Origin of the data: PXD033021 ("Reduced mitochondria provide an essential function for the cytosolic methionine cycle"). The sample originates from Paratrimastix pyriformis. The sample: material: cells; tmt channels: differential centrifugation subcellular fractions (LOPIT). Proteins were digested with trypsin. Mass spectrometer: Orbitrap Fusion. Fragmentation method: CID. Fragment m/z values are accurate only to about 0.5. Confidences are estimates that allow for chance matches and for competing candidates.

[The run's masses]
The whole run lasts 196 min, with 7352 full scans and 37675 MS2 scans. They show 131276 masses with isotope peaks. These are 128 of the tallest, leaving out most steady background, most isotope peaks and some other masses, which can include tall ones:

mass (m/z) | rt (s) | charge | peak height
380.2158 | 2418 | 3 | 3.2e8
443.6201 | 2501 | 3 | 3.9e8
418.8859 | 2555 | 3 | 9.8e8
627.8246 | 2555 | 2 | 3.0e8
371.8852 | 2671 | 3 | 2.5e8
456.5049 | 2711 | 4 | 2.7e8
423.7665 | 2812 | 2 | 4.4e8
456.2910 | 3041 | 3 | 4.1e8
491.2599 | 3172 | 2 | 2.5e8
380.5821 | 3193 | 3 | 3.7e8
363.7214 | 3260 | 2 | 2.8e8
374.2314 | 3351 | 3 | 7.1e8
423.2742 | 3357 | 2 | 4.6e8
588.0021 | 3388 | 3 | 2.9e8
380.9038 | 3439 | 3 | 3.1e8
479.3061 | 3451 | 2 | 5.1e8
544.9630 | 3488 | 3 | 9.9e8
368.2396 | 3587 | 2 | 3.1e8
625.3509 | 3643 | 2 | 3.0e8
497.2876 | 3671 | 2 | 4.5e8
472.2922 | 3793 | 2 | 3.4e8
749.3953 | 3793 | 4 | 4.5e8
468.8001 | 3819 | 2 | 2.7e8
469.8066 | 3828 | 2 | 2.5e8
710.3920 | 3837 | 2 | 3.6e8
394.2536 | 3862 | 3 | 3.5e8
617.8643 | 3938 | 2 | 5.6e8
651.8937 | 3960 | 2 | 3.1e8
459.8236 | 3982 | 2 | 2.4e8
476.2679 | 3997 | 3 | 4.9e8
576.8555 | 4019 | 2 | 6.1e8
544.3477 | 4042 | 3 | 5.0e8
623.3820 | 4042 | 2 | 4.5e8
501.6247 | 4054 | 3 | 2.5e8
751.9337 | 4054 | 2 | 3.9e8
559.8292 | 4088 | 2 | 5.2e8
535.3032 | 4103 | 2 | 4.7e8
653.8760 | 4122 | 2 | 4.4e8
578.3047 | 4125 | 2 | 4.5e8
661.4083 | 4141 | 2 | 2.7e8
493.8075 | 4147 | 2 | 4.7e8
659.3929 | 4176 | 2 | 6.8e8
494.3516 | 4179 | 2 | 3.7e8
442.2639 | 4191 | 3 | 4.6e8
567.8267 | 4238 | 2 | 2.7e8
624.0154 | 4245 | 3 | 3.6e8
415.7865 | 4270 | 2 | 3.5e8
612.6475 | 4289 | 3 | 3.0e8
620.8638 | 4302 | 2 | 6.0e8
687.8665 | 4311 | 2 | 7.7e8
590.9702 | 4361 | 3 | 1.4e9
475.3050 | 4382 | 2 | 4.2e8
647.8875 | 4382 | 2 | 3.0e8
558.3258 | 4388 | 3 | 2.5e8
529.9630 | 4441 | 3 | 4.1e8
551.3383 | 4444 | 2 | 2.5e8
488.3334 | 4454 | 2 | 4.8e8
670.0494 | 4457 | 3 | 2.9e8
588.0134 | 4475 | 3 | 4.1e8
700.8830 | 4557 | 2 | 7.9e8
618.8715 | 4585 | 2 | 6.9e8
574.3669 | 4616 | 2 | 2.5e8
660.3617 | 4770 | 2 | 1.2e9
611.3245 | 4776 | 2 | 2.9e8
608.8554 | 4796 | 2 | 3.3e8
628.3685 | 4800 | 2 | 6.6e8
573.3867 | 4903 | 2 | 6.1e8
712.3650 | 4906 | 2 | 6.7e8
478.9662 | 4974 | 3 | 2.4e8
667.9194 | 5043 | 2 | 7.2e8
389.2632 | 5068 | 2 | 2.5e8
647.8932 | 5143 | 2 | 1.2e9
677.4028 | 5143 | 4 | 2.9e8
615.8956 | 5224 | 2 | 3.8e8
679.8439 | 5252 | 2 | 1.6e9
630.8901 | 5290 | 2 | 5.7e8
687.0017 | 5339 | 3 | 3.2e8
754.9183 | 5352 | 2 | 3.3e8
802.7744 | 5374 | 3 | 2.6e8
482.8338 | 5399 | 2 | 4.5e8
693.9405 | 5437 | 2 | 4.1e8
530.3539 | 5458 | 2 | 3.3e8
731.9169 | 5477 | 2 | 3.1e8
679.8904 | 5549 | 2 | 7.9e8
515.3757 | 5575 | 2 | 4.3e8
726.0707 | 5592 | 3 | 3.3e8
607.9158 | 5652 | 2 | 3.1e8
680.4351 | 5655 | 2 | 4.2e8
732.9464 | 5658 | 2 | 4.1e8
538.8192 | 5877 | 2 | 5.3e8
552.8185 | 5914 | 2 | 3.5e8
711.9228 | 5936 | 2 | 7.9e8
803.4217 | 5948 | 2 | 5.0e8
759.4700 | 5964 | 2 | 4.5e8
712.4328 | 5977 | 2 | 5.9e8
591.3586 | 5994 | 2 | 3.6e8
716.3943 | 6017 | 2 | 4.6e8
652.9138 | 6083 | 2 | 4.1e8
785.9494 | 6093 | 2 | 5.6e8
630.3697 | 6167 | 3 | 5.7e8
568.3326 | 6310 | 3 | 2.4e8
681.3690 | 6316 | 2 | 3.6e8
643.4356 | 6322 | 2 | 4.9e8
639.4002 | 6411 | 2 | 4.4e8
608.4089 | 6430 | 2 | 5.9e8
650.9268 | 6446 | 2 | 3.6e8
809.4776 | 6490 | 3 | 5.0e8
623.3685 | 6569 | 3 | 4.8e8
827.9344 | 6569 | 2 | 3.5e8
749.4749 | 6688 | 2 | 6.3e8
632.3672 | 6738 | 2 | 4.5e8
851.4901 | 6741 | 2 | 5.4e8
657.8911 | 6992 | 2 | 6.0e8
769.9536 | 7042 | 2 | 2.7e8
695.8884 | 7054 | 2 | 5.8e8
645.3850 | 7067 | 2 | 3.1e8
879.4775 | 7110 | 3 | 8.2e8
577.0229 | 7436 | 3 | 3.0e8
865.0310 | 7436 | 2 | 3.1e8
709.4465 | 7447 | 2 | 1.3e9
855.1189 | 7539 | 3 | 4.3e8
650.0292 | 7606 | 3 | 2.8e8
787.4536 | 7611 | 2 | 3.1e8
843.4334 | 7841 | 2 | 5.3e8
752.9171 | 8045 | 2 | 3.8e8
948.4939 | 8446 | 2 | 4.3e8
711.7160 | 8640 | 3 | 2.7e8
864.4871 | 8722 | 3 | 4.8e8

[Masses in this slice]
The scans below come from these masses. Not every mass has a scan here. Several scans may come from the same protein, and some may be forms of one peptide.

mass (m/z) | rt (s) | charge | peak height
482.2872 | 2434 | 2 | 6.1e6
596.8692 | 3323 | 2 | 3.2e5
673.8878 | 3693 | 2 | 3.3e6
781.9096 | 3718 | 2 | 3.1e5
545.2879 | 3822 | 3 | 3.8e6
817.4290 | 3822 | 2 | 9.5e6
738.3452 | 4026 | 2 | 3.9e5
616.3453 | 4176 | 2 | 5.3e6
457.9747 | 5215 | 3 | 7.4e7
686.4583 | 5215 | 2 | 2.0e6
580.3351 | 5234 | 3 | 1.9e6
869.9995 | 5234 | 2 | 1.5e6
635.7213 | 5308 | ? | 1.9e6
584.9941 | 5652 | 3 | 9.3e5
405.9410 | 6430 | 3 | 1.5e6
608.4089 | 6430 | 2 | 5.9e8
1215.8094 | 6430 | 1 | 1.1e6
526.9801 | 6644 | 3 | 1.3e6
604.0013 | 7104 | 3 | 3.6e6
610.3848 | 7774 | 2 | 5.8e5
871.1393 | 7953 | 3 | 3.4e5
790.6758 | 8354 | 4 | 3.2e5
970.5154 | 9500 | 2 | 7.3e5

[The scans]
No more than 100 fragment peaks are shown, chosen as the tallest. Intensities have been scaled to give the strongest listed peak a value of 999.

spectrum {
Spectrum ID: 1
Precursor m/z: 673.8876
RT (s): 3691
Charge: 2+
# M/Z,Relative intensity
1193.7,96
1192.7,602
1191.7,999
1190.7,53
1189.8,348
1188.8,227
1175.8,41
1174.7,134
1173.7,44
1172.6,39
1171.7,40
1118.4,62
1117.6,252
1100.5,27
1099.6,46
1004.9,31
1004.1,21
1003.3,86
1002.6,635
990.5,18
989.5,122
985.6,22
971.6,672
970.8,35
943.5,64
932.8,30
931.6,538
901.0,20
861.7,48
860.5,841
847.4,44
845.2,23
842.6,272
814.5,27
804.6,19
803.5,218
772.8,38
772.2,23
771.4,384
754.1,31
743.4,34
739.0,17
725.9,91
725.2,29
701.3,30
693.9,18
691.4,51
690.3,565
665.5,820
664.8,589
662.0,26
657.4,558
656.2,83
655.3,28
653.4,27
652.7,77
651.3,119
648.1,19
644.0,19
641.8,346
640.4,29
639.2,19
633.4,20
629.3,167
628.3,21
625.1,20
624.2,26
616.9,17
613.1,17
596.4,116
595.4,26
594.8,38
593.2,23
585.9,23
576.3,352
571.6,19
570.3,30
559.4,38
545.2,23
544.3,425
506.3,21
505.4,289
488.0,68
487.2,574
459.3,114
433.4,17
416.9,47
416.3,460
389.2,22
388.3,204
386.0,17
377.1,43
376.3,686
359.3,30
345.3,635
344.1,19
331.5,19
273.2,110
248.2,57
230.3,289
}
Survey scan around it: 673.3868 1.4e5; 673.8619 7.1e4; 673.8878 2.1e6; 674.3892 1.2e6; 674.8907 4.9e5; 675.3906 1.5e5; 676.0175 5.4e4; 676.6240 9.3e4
Fragment ions: y1 = 376.3, y2 = 505.4, y3 = 576.3, y4 = 690.3, y5 = 803.5, y6 = 860.5, y7 = 931.6, y8 = 1002.6, b1 = 345.3, b2 = 416.3, b3 = 487.2, b4 = 544.3, b5 = 657.4, b6 = 771.4, b8 = 971.6, y1-NH3 = 359.3, y3-NH3 = 559.4, y8-NH3 = 985.6, a2 = 388.3, a3 = 459.3, a7 = 814.5, a8 = 943.5, b7 or y6-H2O = 842.6, prec-H2O 2+ = 664.8, y2 M+1 = 506.3, b4 M+1 = 545.2, y4 M+1 = 691.4, b6 M+1 = 772.2, y5 M+1 = 804.6, y6 M+1 = 861.7
First choice: [TMT6plex]-DAAGLNAEK[TMT6plex] (confidence 99%)
From: a variant or close relative of Glutamate dehydrogenase (PAPYR_6291, A0ABQ8UHX7)

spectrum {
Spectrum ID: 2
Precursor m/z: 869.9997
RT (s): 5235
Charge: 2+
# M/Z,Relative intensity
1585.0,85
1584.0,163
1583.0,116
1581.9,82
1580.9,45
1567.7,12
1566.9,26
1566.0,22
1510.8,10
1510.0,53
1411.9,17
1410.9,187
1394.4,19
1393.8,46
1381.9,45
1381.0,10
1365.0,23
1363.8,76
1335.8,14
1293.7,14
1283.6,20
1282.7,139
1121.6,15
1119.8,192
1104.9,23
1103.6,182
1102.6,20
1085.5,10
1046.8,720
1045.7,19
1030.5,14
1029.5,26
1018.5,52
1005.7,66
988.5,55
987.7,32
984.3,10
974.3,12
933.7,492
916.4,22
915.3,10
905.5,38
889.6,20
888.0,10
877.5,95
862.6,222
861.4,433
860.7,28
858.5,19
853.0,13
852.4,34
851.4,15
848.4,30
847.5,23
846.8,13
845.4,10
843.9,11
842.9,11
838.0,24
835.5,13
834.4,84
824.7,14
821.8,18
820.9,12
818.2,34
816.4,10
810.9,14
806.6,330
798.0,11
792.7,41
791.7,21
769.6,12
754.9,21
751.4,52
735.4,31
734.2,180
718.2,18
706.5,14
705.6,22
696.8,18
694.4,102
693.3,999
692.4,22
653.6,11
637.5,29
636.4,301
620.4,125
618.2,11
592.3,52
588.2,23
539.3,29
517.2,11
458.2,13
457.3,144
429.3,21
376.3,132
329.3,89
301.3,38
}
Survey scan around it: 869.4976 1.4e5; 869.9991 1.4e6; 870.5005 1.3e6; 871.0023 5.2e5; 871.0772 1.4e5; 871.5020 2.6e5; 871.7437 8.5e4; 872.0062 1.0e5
Fragment ions: y1 = 376.3, y2 = 539.3, y3 = 636.4, y4 = 693.3, y5 = 806.6, y6 = 877.5, y7 = 1005.7, y8 = 1119.8, y9 = 1282.7, y10 = 1410.9, b1 = 329.3, b2 = 457.3, b3 = 620.4, b4 = 734.2, b6 = 933.7, b7 = 1046.8, b8 = 1103.6, b10 = 1363.8, y7-H2O = 987.7, y7-NH3 = 988.5, y10-NH3 = 1393.8, b6-NH3 = 916.4, b7-NH3 = 1029.5, a1 = 301.3, a2 = 429.3, a3 = 592.3, a6 = 905.5, a7 = 1018.5, prec-H2O 2+ = 861.4, b2 M+1 = 458.2, y3 M+1 = 637.5, y4 M+1 = 694.4, b4 M+1 = 735.4, b7-NH3 M+1 = 1030.5, y9 M+1 = 1283.6, y10 M+1 = 1411.9
First choice: [TMT6plex]-VQYNQAIGPYK[TMT6plex] (confidence 99%)
From: Glutamate dehydrogenase (PAPYR_6291, A0ABQ8UHX7)

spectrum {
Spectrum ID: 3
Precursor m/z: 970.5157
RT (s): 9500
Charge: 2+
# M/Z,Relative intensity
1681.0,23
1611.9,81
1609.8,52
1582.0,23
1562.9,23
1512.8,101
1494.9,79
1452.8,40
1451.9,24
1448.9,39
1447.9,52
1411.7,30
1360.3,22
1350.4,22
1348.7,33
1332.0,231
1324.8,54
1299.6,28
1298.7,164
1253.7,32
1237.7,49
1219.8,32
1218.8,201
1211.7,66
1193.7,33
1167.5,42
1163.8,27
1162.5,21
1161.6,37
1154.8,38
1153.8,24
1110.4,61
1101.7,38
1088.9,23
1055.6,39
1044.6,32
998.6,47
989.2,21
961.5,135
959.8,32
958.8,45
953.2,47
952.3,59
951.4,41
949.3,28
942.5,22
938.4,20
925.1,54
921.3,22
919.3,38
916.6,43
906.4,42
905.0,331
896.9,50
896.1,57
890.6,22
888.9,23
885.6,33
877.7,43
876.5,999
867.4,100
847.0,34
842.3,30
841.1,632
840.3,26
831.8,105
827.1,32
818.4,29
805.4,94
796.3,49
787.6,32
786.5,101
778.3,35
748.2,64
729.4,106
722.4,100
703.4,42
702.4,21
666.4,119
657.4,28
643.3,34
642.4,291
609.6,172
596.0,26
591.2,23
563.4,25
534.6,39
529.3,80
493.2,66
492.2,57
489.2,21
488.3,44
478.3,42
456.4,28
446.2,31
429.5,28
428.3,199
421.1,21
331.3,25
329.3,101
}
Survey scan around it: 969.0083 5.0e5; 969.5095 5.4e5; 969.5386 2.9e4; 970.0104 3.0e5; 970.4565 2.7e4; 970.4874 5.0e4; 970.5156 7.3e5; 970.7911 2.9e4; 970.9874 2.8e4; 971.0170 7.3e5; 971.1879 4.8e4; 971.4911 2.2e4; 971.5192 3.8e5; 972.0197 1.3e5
Fragment ions: y4 = 331.3, y5 = 446.2, y6 = 609.6, y7 = 722.4, y8 = 885.6, y9 = 942.5, y12 = 1211.7, y13 = 1298.7, y14 = 1411.7, y15 = 1512.8, y16 = 1611.9, b1 = 329.3, b2 = 428.3, b3 = 529.3, b4 = 642.4, b5 = 729.4, b6 = 786.5, b8 = 998.6, b9 = 1055.6, b10 = 1218.8, b11 = 1332.0, b13 = 1609.8, b14 = 1681.0, y8-H2O = 867.4, y12-H2O = 1193.7, prec-H2O 2+ = 961.5, b2 M+1 = 429.5, b4 M+1 = 643.3, b6 M+1 = 787.6, b10 M+1 = 1219.8, y13 M+1 = 1299.6
First choice: [TMT6plex]-VVTISGPDGYIYDAAGL (confidence 99%)
From: a variant or close relative of Glutamate dehydrogenase (PAPYR_6291, A0ABQ8UHX7)

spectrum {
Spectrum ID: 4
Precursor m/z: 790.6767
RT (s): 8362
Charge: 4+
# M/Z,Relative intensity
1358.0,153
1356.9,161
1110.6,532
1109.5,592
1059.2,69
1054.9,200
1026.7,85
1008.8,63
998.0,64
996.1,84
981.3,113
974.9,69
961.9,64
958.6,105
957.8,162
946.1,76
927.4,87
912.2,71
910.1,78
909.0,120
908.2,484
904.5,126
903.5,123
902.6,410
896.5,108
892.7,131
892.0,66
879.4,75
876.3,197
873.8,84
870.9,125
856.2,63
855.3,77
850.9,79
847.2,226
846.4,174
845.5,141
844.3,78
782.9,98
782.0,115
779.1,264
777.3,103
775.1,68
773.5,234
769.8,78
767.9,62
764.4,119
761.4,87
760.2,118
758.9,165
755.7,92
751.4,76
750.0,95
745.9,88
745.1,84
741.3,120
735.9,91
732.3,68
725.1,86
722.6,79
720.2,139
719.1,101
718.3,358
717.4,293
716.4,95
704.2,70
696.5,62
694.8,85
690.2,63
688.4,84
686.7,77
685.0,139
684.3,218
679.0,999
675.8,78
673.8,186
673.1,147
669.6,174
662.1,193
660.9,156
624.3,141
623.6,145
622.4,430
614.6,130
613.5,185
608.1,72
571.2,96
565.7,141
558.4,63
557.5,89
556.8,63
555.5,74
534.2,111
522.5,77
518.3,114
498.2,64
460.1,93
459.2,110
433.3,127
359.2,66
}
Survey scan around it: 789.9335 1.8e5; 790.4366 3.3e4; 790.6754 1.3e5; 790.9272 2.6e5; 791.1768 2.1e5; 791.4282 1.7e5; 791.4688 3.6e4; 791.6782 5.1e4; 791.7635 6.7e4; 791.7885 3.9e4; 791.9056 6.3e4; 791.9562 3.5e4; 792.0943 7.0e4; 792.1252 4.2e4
Fragment ions: y4 = 534.2, y6 = 720.2, y9 = 1109.5, y9 2+ = 555.5, y11 2+ = 673.8, y15 2+ = 902.6, y18 2+ = 1059.2, b2 = 716.4, b5 2+ = 522.5, b7 2+ = 622.4, b8 = 1356.9, b8 2+ = 679.0, b10 2+ = 777.3, b12 2+ = 908.2, b13 2+ = 957.8, b4-H2O = 896.5, a2 = 688.4, b8 M+1 = 1358.0
First choice: [TMT6plex]-K[TMT6plex]EVVESLIPVFDVHPEYADVMER (confidence 99%)
From: Glutamate dehydrogenase (PAPYR_6291, A0ABQ8UHX7)

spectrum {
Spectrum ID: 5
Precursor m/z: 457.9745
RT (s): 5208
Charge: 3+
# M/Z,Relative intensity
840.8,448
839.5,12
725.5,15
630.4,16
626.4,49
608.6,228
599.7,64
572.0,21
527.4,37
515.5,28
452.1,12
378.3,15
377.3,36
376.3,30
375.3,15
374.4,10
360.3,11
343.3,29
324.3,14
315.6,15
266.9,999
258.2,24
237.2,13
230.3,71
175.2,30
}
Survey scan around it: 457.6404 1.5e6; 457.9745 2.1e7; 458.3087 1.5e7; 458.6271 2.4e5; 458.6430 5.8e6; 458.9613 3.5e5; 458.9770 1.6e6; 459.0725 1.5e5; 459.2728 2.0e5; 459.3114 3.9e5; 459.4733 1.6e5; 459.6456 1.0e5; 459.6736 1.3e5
Fragment ions: y1 = 175.2, y2 2+ = 266.9, b1 = 343.3, b3 = 527.4, b4 = 626.4, b5 = 725.5, b7 2+ = 599.7, b4-H2O = 608.6
First choice: [TMT6plex]-LLAVVDK[TMT6plex]R (confidence 99%)
From: Glutamate dehydrogenase (PAPYR_6291, A0ABQ8UHX7)

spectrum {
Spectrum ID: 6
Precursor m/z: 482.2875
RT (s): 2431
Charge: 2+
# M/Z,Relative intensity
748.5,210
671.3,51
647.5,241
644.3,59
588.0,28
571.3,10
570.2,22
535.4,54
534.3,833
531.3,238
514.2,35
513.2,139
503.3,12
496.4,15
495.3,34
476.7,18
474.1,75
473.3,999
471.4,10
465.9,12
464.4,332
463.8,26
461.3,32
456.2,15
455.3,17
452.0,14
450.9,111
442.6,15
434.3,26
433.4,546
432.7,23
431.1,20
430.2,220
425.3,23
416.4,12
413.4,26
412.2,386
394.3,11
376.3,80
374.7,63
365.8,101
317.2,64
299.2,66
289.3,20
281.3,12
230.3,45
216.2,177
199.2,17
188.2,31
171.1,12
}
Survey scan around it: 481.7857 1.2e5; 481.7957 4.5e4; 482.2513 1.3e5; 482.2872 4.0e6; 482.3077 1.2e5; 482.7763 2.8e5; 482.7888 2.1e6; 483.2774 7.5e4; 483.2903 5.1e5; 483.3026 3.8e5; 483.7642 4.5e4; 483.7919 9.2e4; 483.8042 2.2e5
Fragment ions: y1 = 376.3, y2 = 433.4, y3 = 534.3, y4 = 647.5, y5 = 748.5, y5 2+ = 374.7, y6 2+ = 425.3, b2 = 216.2, b3 = 317.2, b4 = 430.2, b5 = 531.3, y5-H2O 2+ = 365.8, b3-H2O = 299.2, b4-H2O = 412.2, b5-H2O = 513.2, b6-H2O = 570.2, a2 = 188.2, prec-H2O 2+ = 473.3, b4 M+1 = 431.1, y2 M+1 = 434.3, y3 M+1 = 535.4
First choice: NTTLTGK[TMT6plex] (confidence 99%)
From: a variant or close relative of Glutamate dehydrogenase (PAPYR_6291, A0ABQ8UHX7)

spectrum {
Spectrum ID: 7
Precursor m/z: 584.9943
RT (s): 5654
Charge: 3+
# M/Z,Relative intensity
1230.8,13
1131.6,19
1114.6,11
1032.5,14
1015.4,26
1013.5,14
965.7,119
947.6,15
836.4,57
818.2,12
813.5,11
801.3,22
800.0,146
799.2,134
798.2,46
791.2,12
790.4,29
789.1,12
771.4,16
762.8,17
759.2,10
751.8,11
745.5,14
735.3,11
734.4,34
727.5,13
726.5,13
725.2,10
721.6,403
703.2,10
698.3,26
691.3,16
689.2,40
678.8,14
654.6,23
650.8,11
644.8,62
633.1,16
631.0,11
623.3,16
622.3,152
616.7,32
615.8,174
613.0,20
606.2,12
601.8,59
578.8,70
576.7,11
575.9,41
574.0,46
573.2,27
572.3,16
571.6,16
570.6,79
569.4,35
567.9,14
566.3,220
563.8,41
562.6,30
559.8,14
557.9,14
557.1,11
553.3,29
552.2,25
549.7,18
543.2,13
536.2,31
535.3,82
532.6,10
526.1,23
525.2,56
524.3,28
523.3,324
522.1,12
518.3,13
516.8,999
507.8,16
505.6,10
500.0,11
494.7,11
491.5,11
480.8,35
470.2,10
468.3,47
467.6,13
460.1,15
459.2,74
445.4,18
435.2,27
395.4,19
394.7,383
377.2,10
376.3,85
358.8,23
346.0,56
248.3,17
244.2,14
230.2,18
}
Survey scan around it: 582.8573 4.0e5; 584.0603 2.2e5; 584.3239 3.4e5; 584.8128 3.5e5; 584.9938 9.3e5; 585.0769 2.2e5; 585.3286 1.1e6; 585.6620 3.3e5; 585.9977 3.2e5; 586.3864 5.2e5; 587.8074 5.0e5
Fragment ions: y1 = 376.3, y2 = 523.3, y3 = 622.3, y4 = 721.6, y5 = 836.4, y6 = 965.7, b4 2+ = 394.7, b6 2+ = 516.8, b7 2+ = 566.3, b8 2+ = 615.8, b6-NH3 = 1015.4, y1 M+1 = 377.2, y2 M+1 = 524.3, y3 M+1 = 623.3
First choice: [TMT6plex]-TRWDEDVVFK[TMT6plex] (confidence 99%)
From: Trehalose synthase/amylase TreS (PAPYR_7792, A0ABQ8UC65)

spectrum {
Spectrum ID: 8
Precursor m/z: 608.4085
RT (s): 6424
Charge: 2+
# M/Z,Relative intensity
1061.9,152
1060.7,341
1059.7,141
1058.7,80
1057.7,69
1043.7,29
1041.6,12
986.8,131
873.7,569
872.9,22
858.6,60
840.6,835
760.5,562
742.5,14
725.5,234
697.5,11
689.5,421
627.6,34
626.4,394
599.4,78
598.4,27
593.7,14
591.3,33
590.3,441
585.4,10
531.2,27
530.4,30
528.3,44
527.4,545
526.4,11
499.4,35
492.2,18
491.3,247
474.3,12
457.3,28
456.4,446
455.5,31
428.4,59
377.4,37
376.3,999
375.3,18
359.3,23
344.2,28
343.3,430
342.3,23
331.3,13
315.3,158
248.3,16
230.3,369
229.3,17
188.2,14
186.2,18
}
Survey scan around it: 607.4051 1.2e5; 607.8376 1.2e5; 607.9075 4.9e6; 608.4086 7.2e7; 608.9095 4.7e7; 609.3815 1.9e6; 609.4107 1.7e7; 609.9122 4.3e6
Against scan 5, this peptide measures about 156.10 Da lighter. Shared peaks include that scan's b1, b3, b4 and b5.
Fragment ions: y1 = 376.3, y2 = 491.3, y3 = 590.3, y4 = 689.5, y5 = 760.5, y6 = 873.7, b1 = 343.3, b2 = 456.4, b3 = 527.4, b4 = 626.4, b5 = 725.5, b6 = 840.6, y1-NH3 = 359.3, y5-H2O = 742.5, a1 = 315.3, a2 = 428.4, a3 = 499.4, a4 = 598.4, prec-H2O 2+ = 599.4, y1 M+1 = 377.4, b2 M+1 = 457.3, y2 M+1 = 492.2, b3 M+1 = 528.3, y3 M+1 = 591.3, b4 M+1 = 627.6
First choice: [TMT6plex]-LLAVVDK[TMT6plex] (confidence 99%)
From: Glutamate dehydrogenase (PAPYR_6291, A0ABQ8UHX7)

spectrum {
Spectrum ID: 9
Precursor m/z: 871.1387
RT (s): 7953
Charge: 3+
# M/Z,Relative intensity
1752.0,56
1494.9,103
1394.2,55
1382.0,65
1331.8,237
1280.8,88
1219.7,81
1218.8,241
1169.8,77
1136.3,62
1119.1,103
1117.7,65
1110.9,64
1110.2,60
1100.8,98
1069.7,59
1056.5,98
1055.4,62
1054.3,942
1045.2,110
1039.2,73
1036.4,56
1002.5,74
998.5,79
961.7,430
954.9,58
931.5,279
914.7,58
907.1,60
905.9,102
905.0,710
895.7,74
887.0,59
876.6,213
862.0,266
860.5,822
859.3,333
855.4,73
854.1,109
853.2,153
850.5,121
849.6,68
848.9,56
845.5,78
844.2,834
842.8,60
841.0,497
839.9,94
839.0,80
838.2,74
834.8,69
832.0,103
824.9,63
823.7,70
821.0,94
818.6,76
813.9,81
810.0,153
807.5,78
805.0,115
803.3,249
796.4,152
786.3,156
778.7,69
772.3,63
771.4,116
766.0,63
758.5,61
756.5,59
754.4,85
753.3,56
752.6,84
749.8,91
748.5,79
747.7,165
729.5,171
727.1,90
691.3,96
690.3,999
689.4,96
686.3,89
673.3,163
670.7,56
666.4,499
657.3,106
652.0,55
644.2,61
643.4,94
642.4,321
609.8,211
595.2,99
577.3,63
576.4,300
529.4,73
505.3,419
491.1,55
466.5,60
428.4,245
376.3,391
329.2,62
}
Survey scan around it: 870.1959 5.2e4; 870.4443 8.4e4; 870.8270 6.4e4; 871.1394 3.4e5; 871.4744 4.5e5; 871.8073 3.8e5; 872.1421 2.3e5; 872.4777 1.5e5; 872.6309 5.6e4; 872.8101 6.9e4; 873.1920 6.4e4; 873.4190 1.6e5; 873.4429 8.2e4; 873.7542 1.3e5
Relative to scan 3, the neutral mass is about 671.38 Da heavier. Shared peaks include that scan's b1, b2, b3, b4, b5, b8, b10 and b11. Moved by the same mass: scan 3's y4 to 1002.5 (y8 here), y5 to 1117.7 (y9 here), y6 to 1280.8 (y10 here).
Fragment ions: y1 = 376.3, y2 = 505.3, y3 = 576.4, y4 = 690.3, y5 = 803.3, y6 = 860.5, y7 = 931.5, y7 2+ = 466.5, y8 = 1002.5, y9 = 1117.7, y10 = 1280.8, y13 2+ = 807.5, b1 = 329.2, b2 = 428.4, b3 = 529.4, b4 = 642.4, b5 = 729.5, b8 = 998.5, b10 = 1218.8, b10 2+ = 609.8, b11 = 1331.8, b11 2+ = 666.4, b12 = 1494.9, b14 2+ = 841.0, b15 = 1752.0, b15 2+ = 876.6, b16 2+ = 905.0, b17 2+ = 961.7, b19 2+ = 1054.3, b20 2+ = 1119.1, y4-NH3 = 673.3, b11-H2O 2+ = 657.3, b13-H2O 2+ = 796.4, b14-H2O 2+ = 832.0, b19-H2O 2+ = 1045.2, a6 = 758.5, b6 or y5-NH3 = 786.3, y3 M+1 = 577.3, b4 M+1 = 643.4, y4 M+1 = 691.3, b10 M+1 = 1219.7
First choice: [TMT6plex]-VVTISGPDGYIYDAAGLNAEK[TMT6plex] (confidence 99%)
From: a variant or close relative of Glutamate dehydrogenase (PAPYR_6291, A0ABQ8UHX7)

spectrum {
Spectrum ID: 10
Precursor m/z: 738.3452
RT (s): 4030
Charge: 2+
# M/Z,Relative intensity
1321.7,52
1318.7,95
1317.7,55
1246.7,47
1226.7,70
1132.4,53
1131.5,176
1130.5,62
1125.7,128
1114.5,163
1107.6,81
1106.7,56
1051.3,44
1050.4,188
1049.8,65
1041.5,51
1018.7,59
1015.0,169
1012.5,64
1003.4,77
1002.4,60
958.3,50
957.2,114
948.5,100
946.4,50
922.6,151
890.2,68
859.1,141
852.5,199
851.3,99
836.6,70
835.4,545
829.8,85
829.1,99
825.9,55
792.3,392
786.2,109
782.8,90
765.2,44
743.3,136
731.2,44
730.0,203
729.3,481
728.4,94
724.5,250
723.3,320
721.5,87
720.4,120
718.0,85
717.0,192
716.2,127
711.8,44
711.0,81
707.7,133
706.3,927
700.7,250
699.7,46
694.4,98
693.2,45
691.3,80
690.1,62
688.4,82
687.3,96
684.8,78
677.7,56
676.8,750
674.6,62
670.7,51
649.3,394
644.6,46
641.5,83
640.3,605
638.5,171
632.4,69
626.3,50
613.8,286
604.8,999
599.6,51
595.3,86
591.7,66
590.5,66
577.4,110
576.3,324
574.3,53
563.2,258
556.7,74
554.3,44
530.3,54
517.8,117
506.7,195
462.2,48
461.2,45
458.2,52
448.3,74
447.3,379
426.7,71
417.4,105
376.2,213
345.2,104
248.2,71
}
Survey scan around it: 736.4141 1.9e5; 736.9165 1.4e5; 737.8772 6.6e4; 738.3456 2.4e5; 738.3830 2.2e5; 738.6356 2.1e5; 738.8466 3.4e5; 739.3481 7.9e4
Fragment ions: y9 = 1131.5, b1 = 345.2, b2 = 458.2, b3 = 595.3, b5 = 852.5, b6 = 1012.5, b7 = 1125.7, b8 = 1226.7, b9 2+ = 649.3, y9-NH3 = 1114.5, b4-H2O = 706.3, b5-NH3 = 835.4, b7-H2O = 1107.6, prec-H2O 2+ = 729.3, y9 M+1 = 1132.4
First choice: [TMT6plex]-DIHEQC[Carbamidomethyl]LTAC[Carbamidomethyl] (confidence 99%)
From: a variant or close relative of Glutamate dehydrogenase (PAPYR_6291, A0ABQ8UHX7)

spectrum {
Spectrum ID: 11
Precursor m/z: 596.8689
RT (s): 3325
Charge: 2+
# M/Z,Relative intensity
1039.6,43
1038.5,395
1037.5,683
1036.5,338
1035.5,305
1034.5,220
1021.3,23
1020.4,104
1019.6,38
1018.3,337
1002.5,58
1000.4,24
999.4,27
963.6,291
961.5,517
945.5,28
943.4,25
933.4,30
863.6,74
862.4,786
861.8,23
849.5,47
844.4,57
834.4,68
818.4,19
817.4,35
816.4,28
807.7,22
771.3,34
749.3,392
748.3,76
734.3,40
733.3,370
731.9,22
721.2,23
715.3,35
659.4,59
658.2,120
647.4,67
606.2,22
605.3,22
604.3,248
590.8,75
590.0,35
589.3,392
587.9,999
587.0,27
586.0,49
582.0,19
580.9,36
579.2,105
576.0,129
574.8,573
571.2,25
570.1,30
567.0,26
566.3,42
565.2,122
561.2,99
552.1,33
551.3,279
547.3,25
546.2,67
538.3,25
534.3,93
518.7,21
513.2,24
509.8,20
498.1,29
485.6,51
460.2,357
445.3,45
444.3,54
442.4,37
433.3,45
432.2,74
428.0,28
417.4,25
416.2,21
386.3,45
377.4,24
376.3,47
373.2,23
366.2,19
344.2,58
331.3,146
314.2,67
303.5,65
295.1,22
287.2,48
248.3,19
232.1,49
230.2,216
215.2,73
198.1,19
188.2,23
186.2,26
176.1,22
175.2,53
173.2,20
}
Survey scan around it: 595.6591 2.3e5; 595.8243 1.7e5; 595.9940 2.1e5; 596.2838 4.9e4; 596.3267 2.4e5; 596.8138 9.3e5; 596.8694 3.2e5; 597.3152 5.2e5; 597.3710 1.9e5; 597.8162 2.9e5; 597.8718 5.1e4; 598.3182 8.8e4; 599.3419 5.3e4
Relative to scan 6, the neutral mass is about 229.16 Da heavier. The peaks in common include that scan's y1, y3 and y4. Moved by the same mass: scan 6's b3 to 546.2.
Fragment ions: y1 = 376.3, y3 = 534.3, y4 = 647.4, y6 = 849.5, b1 = 344.2, b3 = 546.2, b6 = 817.4, a2 = 417.4, prec-H2O 2+ = 587.9, b3 M+1 = 547.3, b6 M+1 = 818.4
First choice: [TMT6plex]-NTTLTGK[TMT6plex] (confidence 90%)
From: a variant or close relative of Glutamate dehydrogenase (PAPYR_6291, A0ABQ8UHX7)

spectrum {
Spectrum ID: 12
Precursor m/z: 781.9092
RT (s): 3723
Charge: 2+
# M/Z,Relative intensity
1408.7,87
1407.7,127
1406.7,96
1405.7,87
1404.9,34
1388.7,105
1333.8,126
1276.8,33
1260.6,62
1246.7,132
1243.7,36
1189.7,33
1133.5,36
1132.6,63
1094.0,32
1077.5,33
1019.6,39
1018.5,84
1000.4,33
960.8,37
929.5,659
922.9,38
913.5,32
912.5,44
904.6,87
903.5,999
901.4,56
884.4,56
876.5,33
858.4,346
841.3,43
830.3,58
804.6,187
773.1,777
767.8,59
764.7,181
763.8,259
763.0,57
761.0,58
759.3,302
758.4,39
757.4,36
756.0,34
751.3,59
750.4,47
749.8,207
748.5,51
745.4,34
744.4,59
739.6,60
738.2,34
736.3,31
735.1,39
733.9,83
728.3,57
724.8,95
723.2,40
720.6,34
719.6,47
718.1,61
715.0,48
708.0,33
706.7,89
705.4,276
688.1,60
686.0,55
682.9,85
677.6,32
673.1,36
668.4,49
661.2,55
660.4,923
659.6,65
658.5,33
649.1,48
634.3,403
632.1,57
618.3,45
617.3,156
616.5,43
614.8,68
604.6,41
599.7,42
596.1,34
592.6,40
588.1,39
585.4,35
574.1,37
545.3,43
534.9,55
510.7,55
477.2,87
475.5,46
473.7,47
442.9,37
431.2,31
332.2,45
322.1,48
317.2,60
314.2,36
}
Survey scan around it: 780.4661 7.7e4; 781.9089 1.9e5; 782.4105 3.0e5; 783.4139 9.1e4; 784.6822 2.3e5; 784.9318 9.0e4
Fragment ions: y5 = 634.3, y6 = 705.4, y7 = 804.6, y8 = 903.5, y9 = 1018.5, y10 = 1132.6, y11 = 1246.7, b1 = 317.2, b2 = 431.2, b3 = 545.3, b4 = 660.4, b5 = 759.3, b6 = 858.4, b7 = 929.5, b9 = 1189.7, b10 = 1260.6, b11 = 1388.7, y5-NH3 = 617.3, b7-NH3 = 912.5, b10-NH3 = 1243.7, prec-H2O 2+ = 773.1, y5-NH3 M+1 = 618.3, b4 M+1 = 661.2, y8 M+1 = 904.6, b7-NH3 M+1 = 913.5, y9 M+1 = 1019.6, y10 M+1 = 1133.5
First choice: [TMT6plex]-SNNDVVAPYAQR (confidence 99%)
From: a variant or close relative of Glutamate dehydrogenase (PAPYR_6291, A0ABQ8UHX7)

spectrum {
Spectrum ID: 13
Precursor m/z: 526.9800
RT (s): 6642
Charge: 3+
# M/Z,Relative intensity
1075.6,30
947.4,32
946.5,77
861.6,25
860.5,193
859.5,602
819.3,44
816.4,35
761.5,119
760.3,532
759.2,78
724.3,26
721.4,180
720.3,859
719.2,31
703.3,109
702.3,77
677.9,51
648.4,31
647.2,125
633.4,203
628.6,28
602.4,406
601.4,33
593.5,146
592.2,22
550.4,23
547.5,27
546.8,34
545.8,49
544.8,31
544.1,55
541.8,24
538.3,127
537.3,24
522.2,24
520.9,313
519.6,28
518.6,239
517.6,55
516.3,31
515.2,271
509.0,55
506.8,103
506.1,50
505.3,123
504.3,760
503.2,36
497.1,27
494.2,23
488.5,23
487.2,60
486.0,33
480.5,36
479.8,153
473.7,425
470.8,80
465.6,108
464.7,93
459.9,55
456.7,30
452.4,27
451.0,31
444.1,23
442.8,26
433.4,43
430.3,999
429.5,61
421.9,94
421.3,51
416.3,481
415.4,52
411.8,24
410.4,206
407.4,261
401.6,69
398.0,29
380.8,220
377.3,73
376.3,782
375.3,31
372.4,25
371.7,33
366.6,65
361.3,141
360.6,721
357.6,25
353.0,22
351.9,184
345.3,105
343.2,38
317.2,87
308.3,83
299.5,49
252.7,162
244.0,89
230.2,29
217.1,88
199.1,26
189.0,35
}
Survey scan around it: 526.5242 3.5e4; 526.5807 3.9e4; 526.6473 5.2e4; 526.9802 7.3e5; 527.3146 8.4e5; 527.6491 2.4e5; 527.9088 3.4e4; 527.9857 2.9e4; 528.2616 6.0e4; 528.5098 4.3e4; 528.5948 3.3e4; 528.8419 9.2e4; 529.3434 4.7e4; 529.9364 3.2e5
Fragment ions: y1 = 376.3, b1 = 345.3, b4 2+ = 360.6, b8 2+ = 602.4, y5-H2O 2+ = 421.9, b8-H2O 2+ = 593.5, a1 = 317.2, prec-H2O 3+ = 520.9, y1 M+1 = 377.3
First choice: [TMT6plex]-DFRAELLEK[TMT6plex] (confidence 25%)
From: Trehalose synthase/amylase TreS (PAPYR_7792, A0ABQ8UC65), if the peptide is right

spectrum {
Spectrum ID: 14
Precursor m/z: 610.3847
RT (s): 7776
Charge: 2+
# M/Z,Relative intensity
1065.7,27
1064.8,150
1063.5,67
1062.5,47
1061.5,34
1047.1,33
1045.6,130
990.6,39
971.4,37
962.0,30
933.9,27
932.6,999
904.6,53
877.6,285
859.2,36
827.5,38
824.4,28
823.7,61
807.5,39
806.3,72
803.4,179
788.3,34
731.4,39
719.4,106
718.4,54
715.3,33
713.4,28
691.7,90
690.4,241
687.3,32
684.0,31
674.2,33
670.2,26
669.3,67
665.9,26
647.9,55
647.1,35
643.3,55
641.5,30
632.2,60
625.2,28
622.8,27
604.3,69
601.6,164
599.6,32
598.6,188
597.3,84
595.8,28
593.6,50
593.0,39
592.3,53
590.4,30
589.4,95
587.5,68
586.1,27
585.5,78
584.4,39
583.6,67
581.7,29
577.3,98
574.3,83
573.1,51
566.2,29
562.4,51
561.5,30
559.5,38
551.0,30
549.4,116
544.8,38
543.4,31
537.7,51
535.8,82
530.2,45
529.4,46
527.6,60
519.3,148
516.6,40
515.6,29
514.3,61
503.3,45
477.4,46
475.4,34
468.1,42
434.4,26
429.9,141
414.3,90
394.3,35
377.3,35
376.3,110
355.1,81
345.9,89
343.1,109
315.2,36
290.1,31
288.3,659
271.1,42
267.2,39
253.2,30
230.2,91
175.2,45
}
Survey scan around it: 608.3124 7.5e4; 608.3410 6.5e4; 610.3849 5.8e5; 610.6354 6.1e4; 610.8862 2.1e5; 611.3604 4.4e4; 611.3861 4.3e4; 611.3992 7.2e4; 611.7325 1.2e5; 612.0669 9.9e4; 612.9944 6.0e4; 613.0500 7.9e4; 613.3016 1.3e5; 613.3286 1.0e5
Fragment ions: y1 = 175.2, y2 = 288.3, y5 = 643.3, y6 = 806.3, y7 = 877.6, b1 = 343.1, b2 = 414.3, b3 = 577.3, b4 = 690.4, b5 = 803.4, b6 = 932.6, b7 = 1045.6, y2-NH3 = 271.1, a1 = 315.2, a3 = 549.4, prec-H2O 2+ = 601.6, y6 M+1 = 807.5
First choice: [TMT6plex]-IAYLLEIR (confidence 99%)
From: a variant or close relative of Glutamate dehydrogenase (PAPYR_6291, A0ABQ8UHX7)

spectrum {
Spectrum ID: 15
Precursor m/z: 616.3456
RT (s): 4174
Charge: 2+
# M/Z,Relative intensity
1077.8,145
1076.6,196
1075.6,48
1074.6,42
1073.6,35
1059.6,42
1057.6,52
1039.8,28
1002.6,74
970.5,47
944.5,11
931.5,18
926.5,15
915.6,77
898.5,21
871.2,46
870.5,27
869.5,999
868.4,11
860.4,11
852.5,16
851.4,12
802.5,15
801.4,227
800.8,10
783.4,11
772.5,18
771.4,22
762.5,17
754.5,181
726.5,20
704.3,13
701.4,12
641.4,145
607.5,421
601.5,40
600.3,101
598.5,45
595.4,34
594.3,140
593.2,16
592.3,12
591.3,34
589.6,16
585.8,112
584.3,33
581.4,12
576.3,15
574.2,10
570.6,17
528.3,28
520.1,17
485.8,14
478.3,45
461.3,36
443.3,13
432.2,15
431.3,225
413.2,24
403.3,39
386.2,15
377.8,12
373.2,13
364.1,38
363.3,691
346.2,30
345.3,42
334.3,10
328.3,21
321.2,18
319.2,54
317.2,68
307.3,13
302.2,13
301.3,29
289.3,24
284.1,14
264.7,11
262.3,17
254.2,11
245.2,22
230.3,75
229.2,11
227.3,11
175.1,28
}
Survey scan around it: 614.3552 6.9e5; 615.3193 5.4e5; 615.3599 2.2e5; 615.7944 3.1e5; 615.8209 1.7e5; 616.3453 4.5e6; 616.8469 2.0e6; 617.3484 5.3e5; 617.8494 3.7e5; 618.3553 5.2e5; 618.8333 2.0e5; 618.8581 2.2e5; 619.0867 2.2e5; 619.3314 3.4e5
Fragment ions: y1 = 175.1, y3 = 363.3, y4 = 478.3, y5 = 591.3, y7 = 801.4, y8 = 915.6, b1 = 317.2, b2 = 431.3, b3 = 528.3, b4 = 641.4, b5 = 754.5, b6 = 869.5, b7 = 970.5, b8 = 1057.6, y2-NH3 = 245.2, y3-H2O = 345.3, y4-NH3 = 461.3, y8-NH3 = 898.5, b2-H2O = 413.2, a1 = 289.3, a2 = 403.3, prec-H2O 2+ = 607.5, y3 M+1 = 364.1, b2 M+1 = 432.2, y5 M+1 = 592.3, y7 M+1 = 802.5, b6 M+1 = 870.5
First choice: [TMT6plex]-SNPLLDTSR (confidence 99%)
From: Trehalose synthase/amylase TreS (PAPYR_7792, A0ABQ8UC65)

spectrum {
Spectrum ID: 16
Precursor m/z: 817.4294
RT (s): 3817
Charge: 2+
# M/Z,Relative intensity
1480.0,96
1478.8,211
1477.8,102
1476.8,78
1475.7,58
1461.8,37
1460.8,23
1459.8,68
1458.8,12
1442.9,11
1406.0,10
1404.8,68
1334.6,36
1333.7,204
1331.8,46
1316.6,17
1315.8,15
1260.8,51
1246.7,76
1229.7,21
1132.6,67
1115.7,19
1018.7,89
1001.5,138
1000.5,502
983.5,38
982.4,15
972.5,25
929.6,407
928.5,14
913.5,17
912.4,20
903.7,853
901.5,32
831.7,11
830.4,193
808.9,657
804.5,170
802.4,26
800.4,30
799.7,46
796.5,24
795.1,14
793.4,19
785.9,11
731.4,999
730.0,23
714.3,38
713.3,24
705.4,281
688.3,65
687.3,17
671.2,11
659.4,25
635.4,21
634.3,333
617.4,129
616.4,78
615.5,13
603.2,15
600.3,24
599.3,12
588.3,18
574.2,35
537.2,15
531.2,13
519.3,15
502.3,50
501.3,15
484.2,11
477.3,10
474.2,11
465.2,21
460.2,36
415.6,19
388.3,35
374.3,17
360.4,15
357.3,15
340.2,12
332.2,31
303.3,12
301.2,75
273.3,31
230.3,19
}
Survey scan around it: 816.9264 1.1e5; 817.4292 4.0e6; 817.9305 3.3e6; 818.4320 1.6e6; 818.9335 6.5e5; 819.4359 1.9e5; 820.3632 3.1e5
Relative to scan 12, the neutral mass is about 71.04 Da heavier. The peaks in common include scan 12's y5, y6, y7, y8, y9, y10 and y11. Moved by the same mass: that scan's b1 to 388.3 (b2 here), b2 to 502.3 (b3 here), b4 to 731.4 (b5 here), b5 to 830.4 (b6 here), b6 to 929.6 (b7 here).
Fragment ions: y3 = 374.3, y5 = 634.3, y6 = 705.4, y7 = 804.5, y8 = 903.7, y9 = 1018.7, y10 = 1132.6, y11 = 1246.7, y12 = 1333.7, b1 = 301.2, b2 = 388.3, b3 = 502.3, b5 = 731.4, b6 = 830.4, b7 = 929.6, b8 = 1000.5, b10 = 1260.8, b11 = 1331.8, b12 = 1459.8, y5-NH3 = 617.4, y11-NH3 = 1229.7, b5-H2O = 713.3, b5-NH3 = 714.3, b8-NH3 = 983.5, a1 = 273.3, a6 = 802.4, a7 = 901.5, a8 = 972.5, prec-H2O 2+ = 808.9, y5 M+1 = 635.4, y12 M+1 = 1334.6, b12 M+1 = 1460.8
First choice: [TMT6plex]-ASNNDVVAPYAQR (confidence 99%)
From: a variant or close relative of Glutamate dehydrogenase (PAPYR_6291, A0ABQ8UHX7)

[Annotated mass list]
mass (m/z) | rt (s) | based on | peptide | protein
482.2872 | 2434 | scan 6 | NTTLTGK[TMT6plex] | a variant or close relative of Glutamate dehydrogenase (A0ABQ8UHX7)
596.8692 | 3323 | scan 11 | [TMT6plex]-NTTLTGK[TMT6plex] | a variant or close relative of Glutamate dehydrogenase (A0ABQ8UHX7)
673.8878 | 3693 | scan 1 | [TMT6plex]-DAAGLNAEK[TMT6plex] | a variant or close relative of Glutamate dehydrogenase (A0ABQ8UHX7)
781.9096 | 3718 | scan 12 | [TMT6plex]-SNNDVVAPYAQR | a variant or close relative of Glutamate dehydrogenase (A0ABQ8UHX7)
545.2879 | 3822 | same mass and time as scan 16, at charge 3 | [TMT6plex]-ASNNDVVAPYAQR | a variant or close relative of Glutamate dehydrogenase (A0ABQ8UHX7)
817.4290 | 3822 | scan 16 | [TMT6plex]-ASNNDVVAPYAQR | a variant or close relative of Glutamate dehydrogenase (A0ABQ8UHX7)
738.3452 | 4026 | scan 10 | [TMT6plex]-DIHEQC[Carbamidomethyl]LTAC[Carbamidomethyl] | a variant or close relative of Glutamate dehydrogenase (A0ABQ8UHX7)
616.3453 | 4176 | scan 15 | [TMT6plex]-SNPLLDTSR | Trehalose synthase/amylase TreS (A0ABQ8UC65)
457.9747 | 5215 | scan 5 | [TMT6plex]-LLAVVDK[TMT6plex]R | Glutamate dehydrogenase (A0ABQ8UHX7)
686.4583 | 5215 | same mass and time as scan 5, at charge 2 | [TMT6plex]-LLAVVDK[TMT6plex]R | Glutamate dehydrogenase (A0ABQ8UHX7)
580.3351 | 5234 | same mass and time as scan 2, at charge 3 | [TMT6plex]-VQYNQAIGPYK[TMT6plex] | Glutamate dehydrogenase (A0ABQ8UHX7)
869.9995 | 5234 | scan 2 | [TMT6plex]-VQYNQAIGPYK[TMT6plex] | Glutamate dehydrogenase (A0ABQ8UHX7)
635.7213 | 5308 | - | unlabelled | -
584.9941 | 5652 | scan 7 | [TMT6plex]-TRWDEDVVFK[TMT6plex] | Trehalose synthase/amylase TreS (A0ABQ8UC65)
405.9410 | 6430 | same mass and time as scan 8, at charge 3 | [TMT6plex]-LLAVVDK[TMT6plex] | Glutamate dehydrogenase (A0ABQ8UHX7)
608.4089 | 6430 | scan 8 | [TMT6plex]-LLAVVDK[TMT6plex] | Glutamate dehydrogenase (A0ABQ8UHX7)
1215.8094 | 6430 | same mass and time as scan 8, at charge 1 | [TMT6plex]-LLAVVDK[TMT6plex] | Glutamate dehydrogenase (A0ABQ8UHX7)
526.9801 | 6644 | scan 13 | [TMT6plex]-DFRAELLEK[TMT6plex] (only a guess) | Trehalose synthase/amylase TreS (A0ABQ8UC65), if the peptide is right
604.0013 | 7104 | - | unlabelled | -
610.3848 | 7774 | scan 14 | [TMT6plex]-IAYLLEIR | a variant or close relative of Glutamate dehydrogenase (A0ABQ8UHX7)
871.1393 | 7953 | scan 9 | [TMT6plex]-VVTISGPDGYIYDAAGLNAEK[TMT6plex] | a variant or close relative of Glutamate dehydrogenase (A0ABQ8UHX7)
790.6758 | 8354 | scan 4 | [TMT6plex]-K[TMT6plex]EVVESLIPVFDVHPEYADVMER | Glutamate dehydrogenase (A0ABQ8UHX7)
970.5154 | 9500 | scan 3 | [TMT6plex]-VVTISGPDGYIYDAAGL | a variant or close relative of Glutamate dehydrogenase (A0ABQ8UHX7)

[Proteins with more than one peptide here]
- Scans 1, 2, 3, 4, 5, 6, 8, 9, 10, 11, 12, 14 and 16: 12 peptides of Glutamate dehydrogenase (PAPYR_6291, A0ABQ8UHX7) or of its close relatives.
- Scans 7 and 15: 2 peptides of Trehalose synthase/amylase TreS (PAPYR_7792, A0ABQ8UC65). These scans cover residues 1275-1283 and 1289-1298 of its 1330 residues. Scan 13 may belong here too.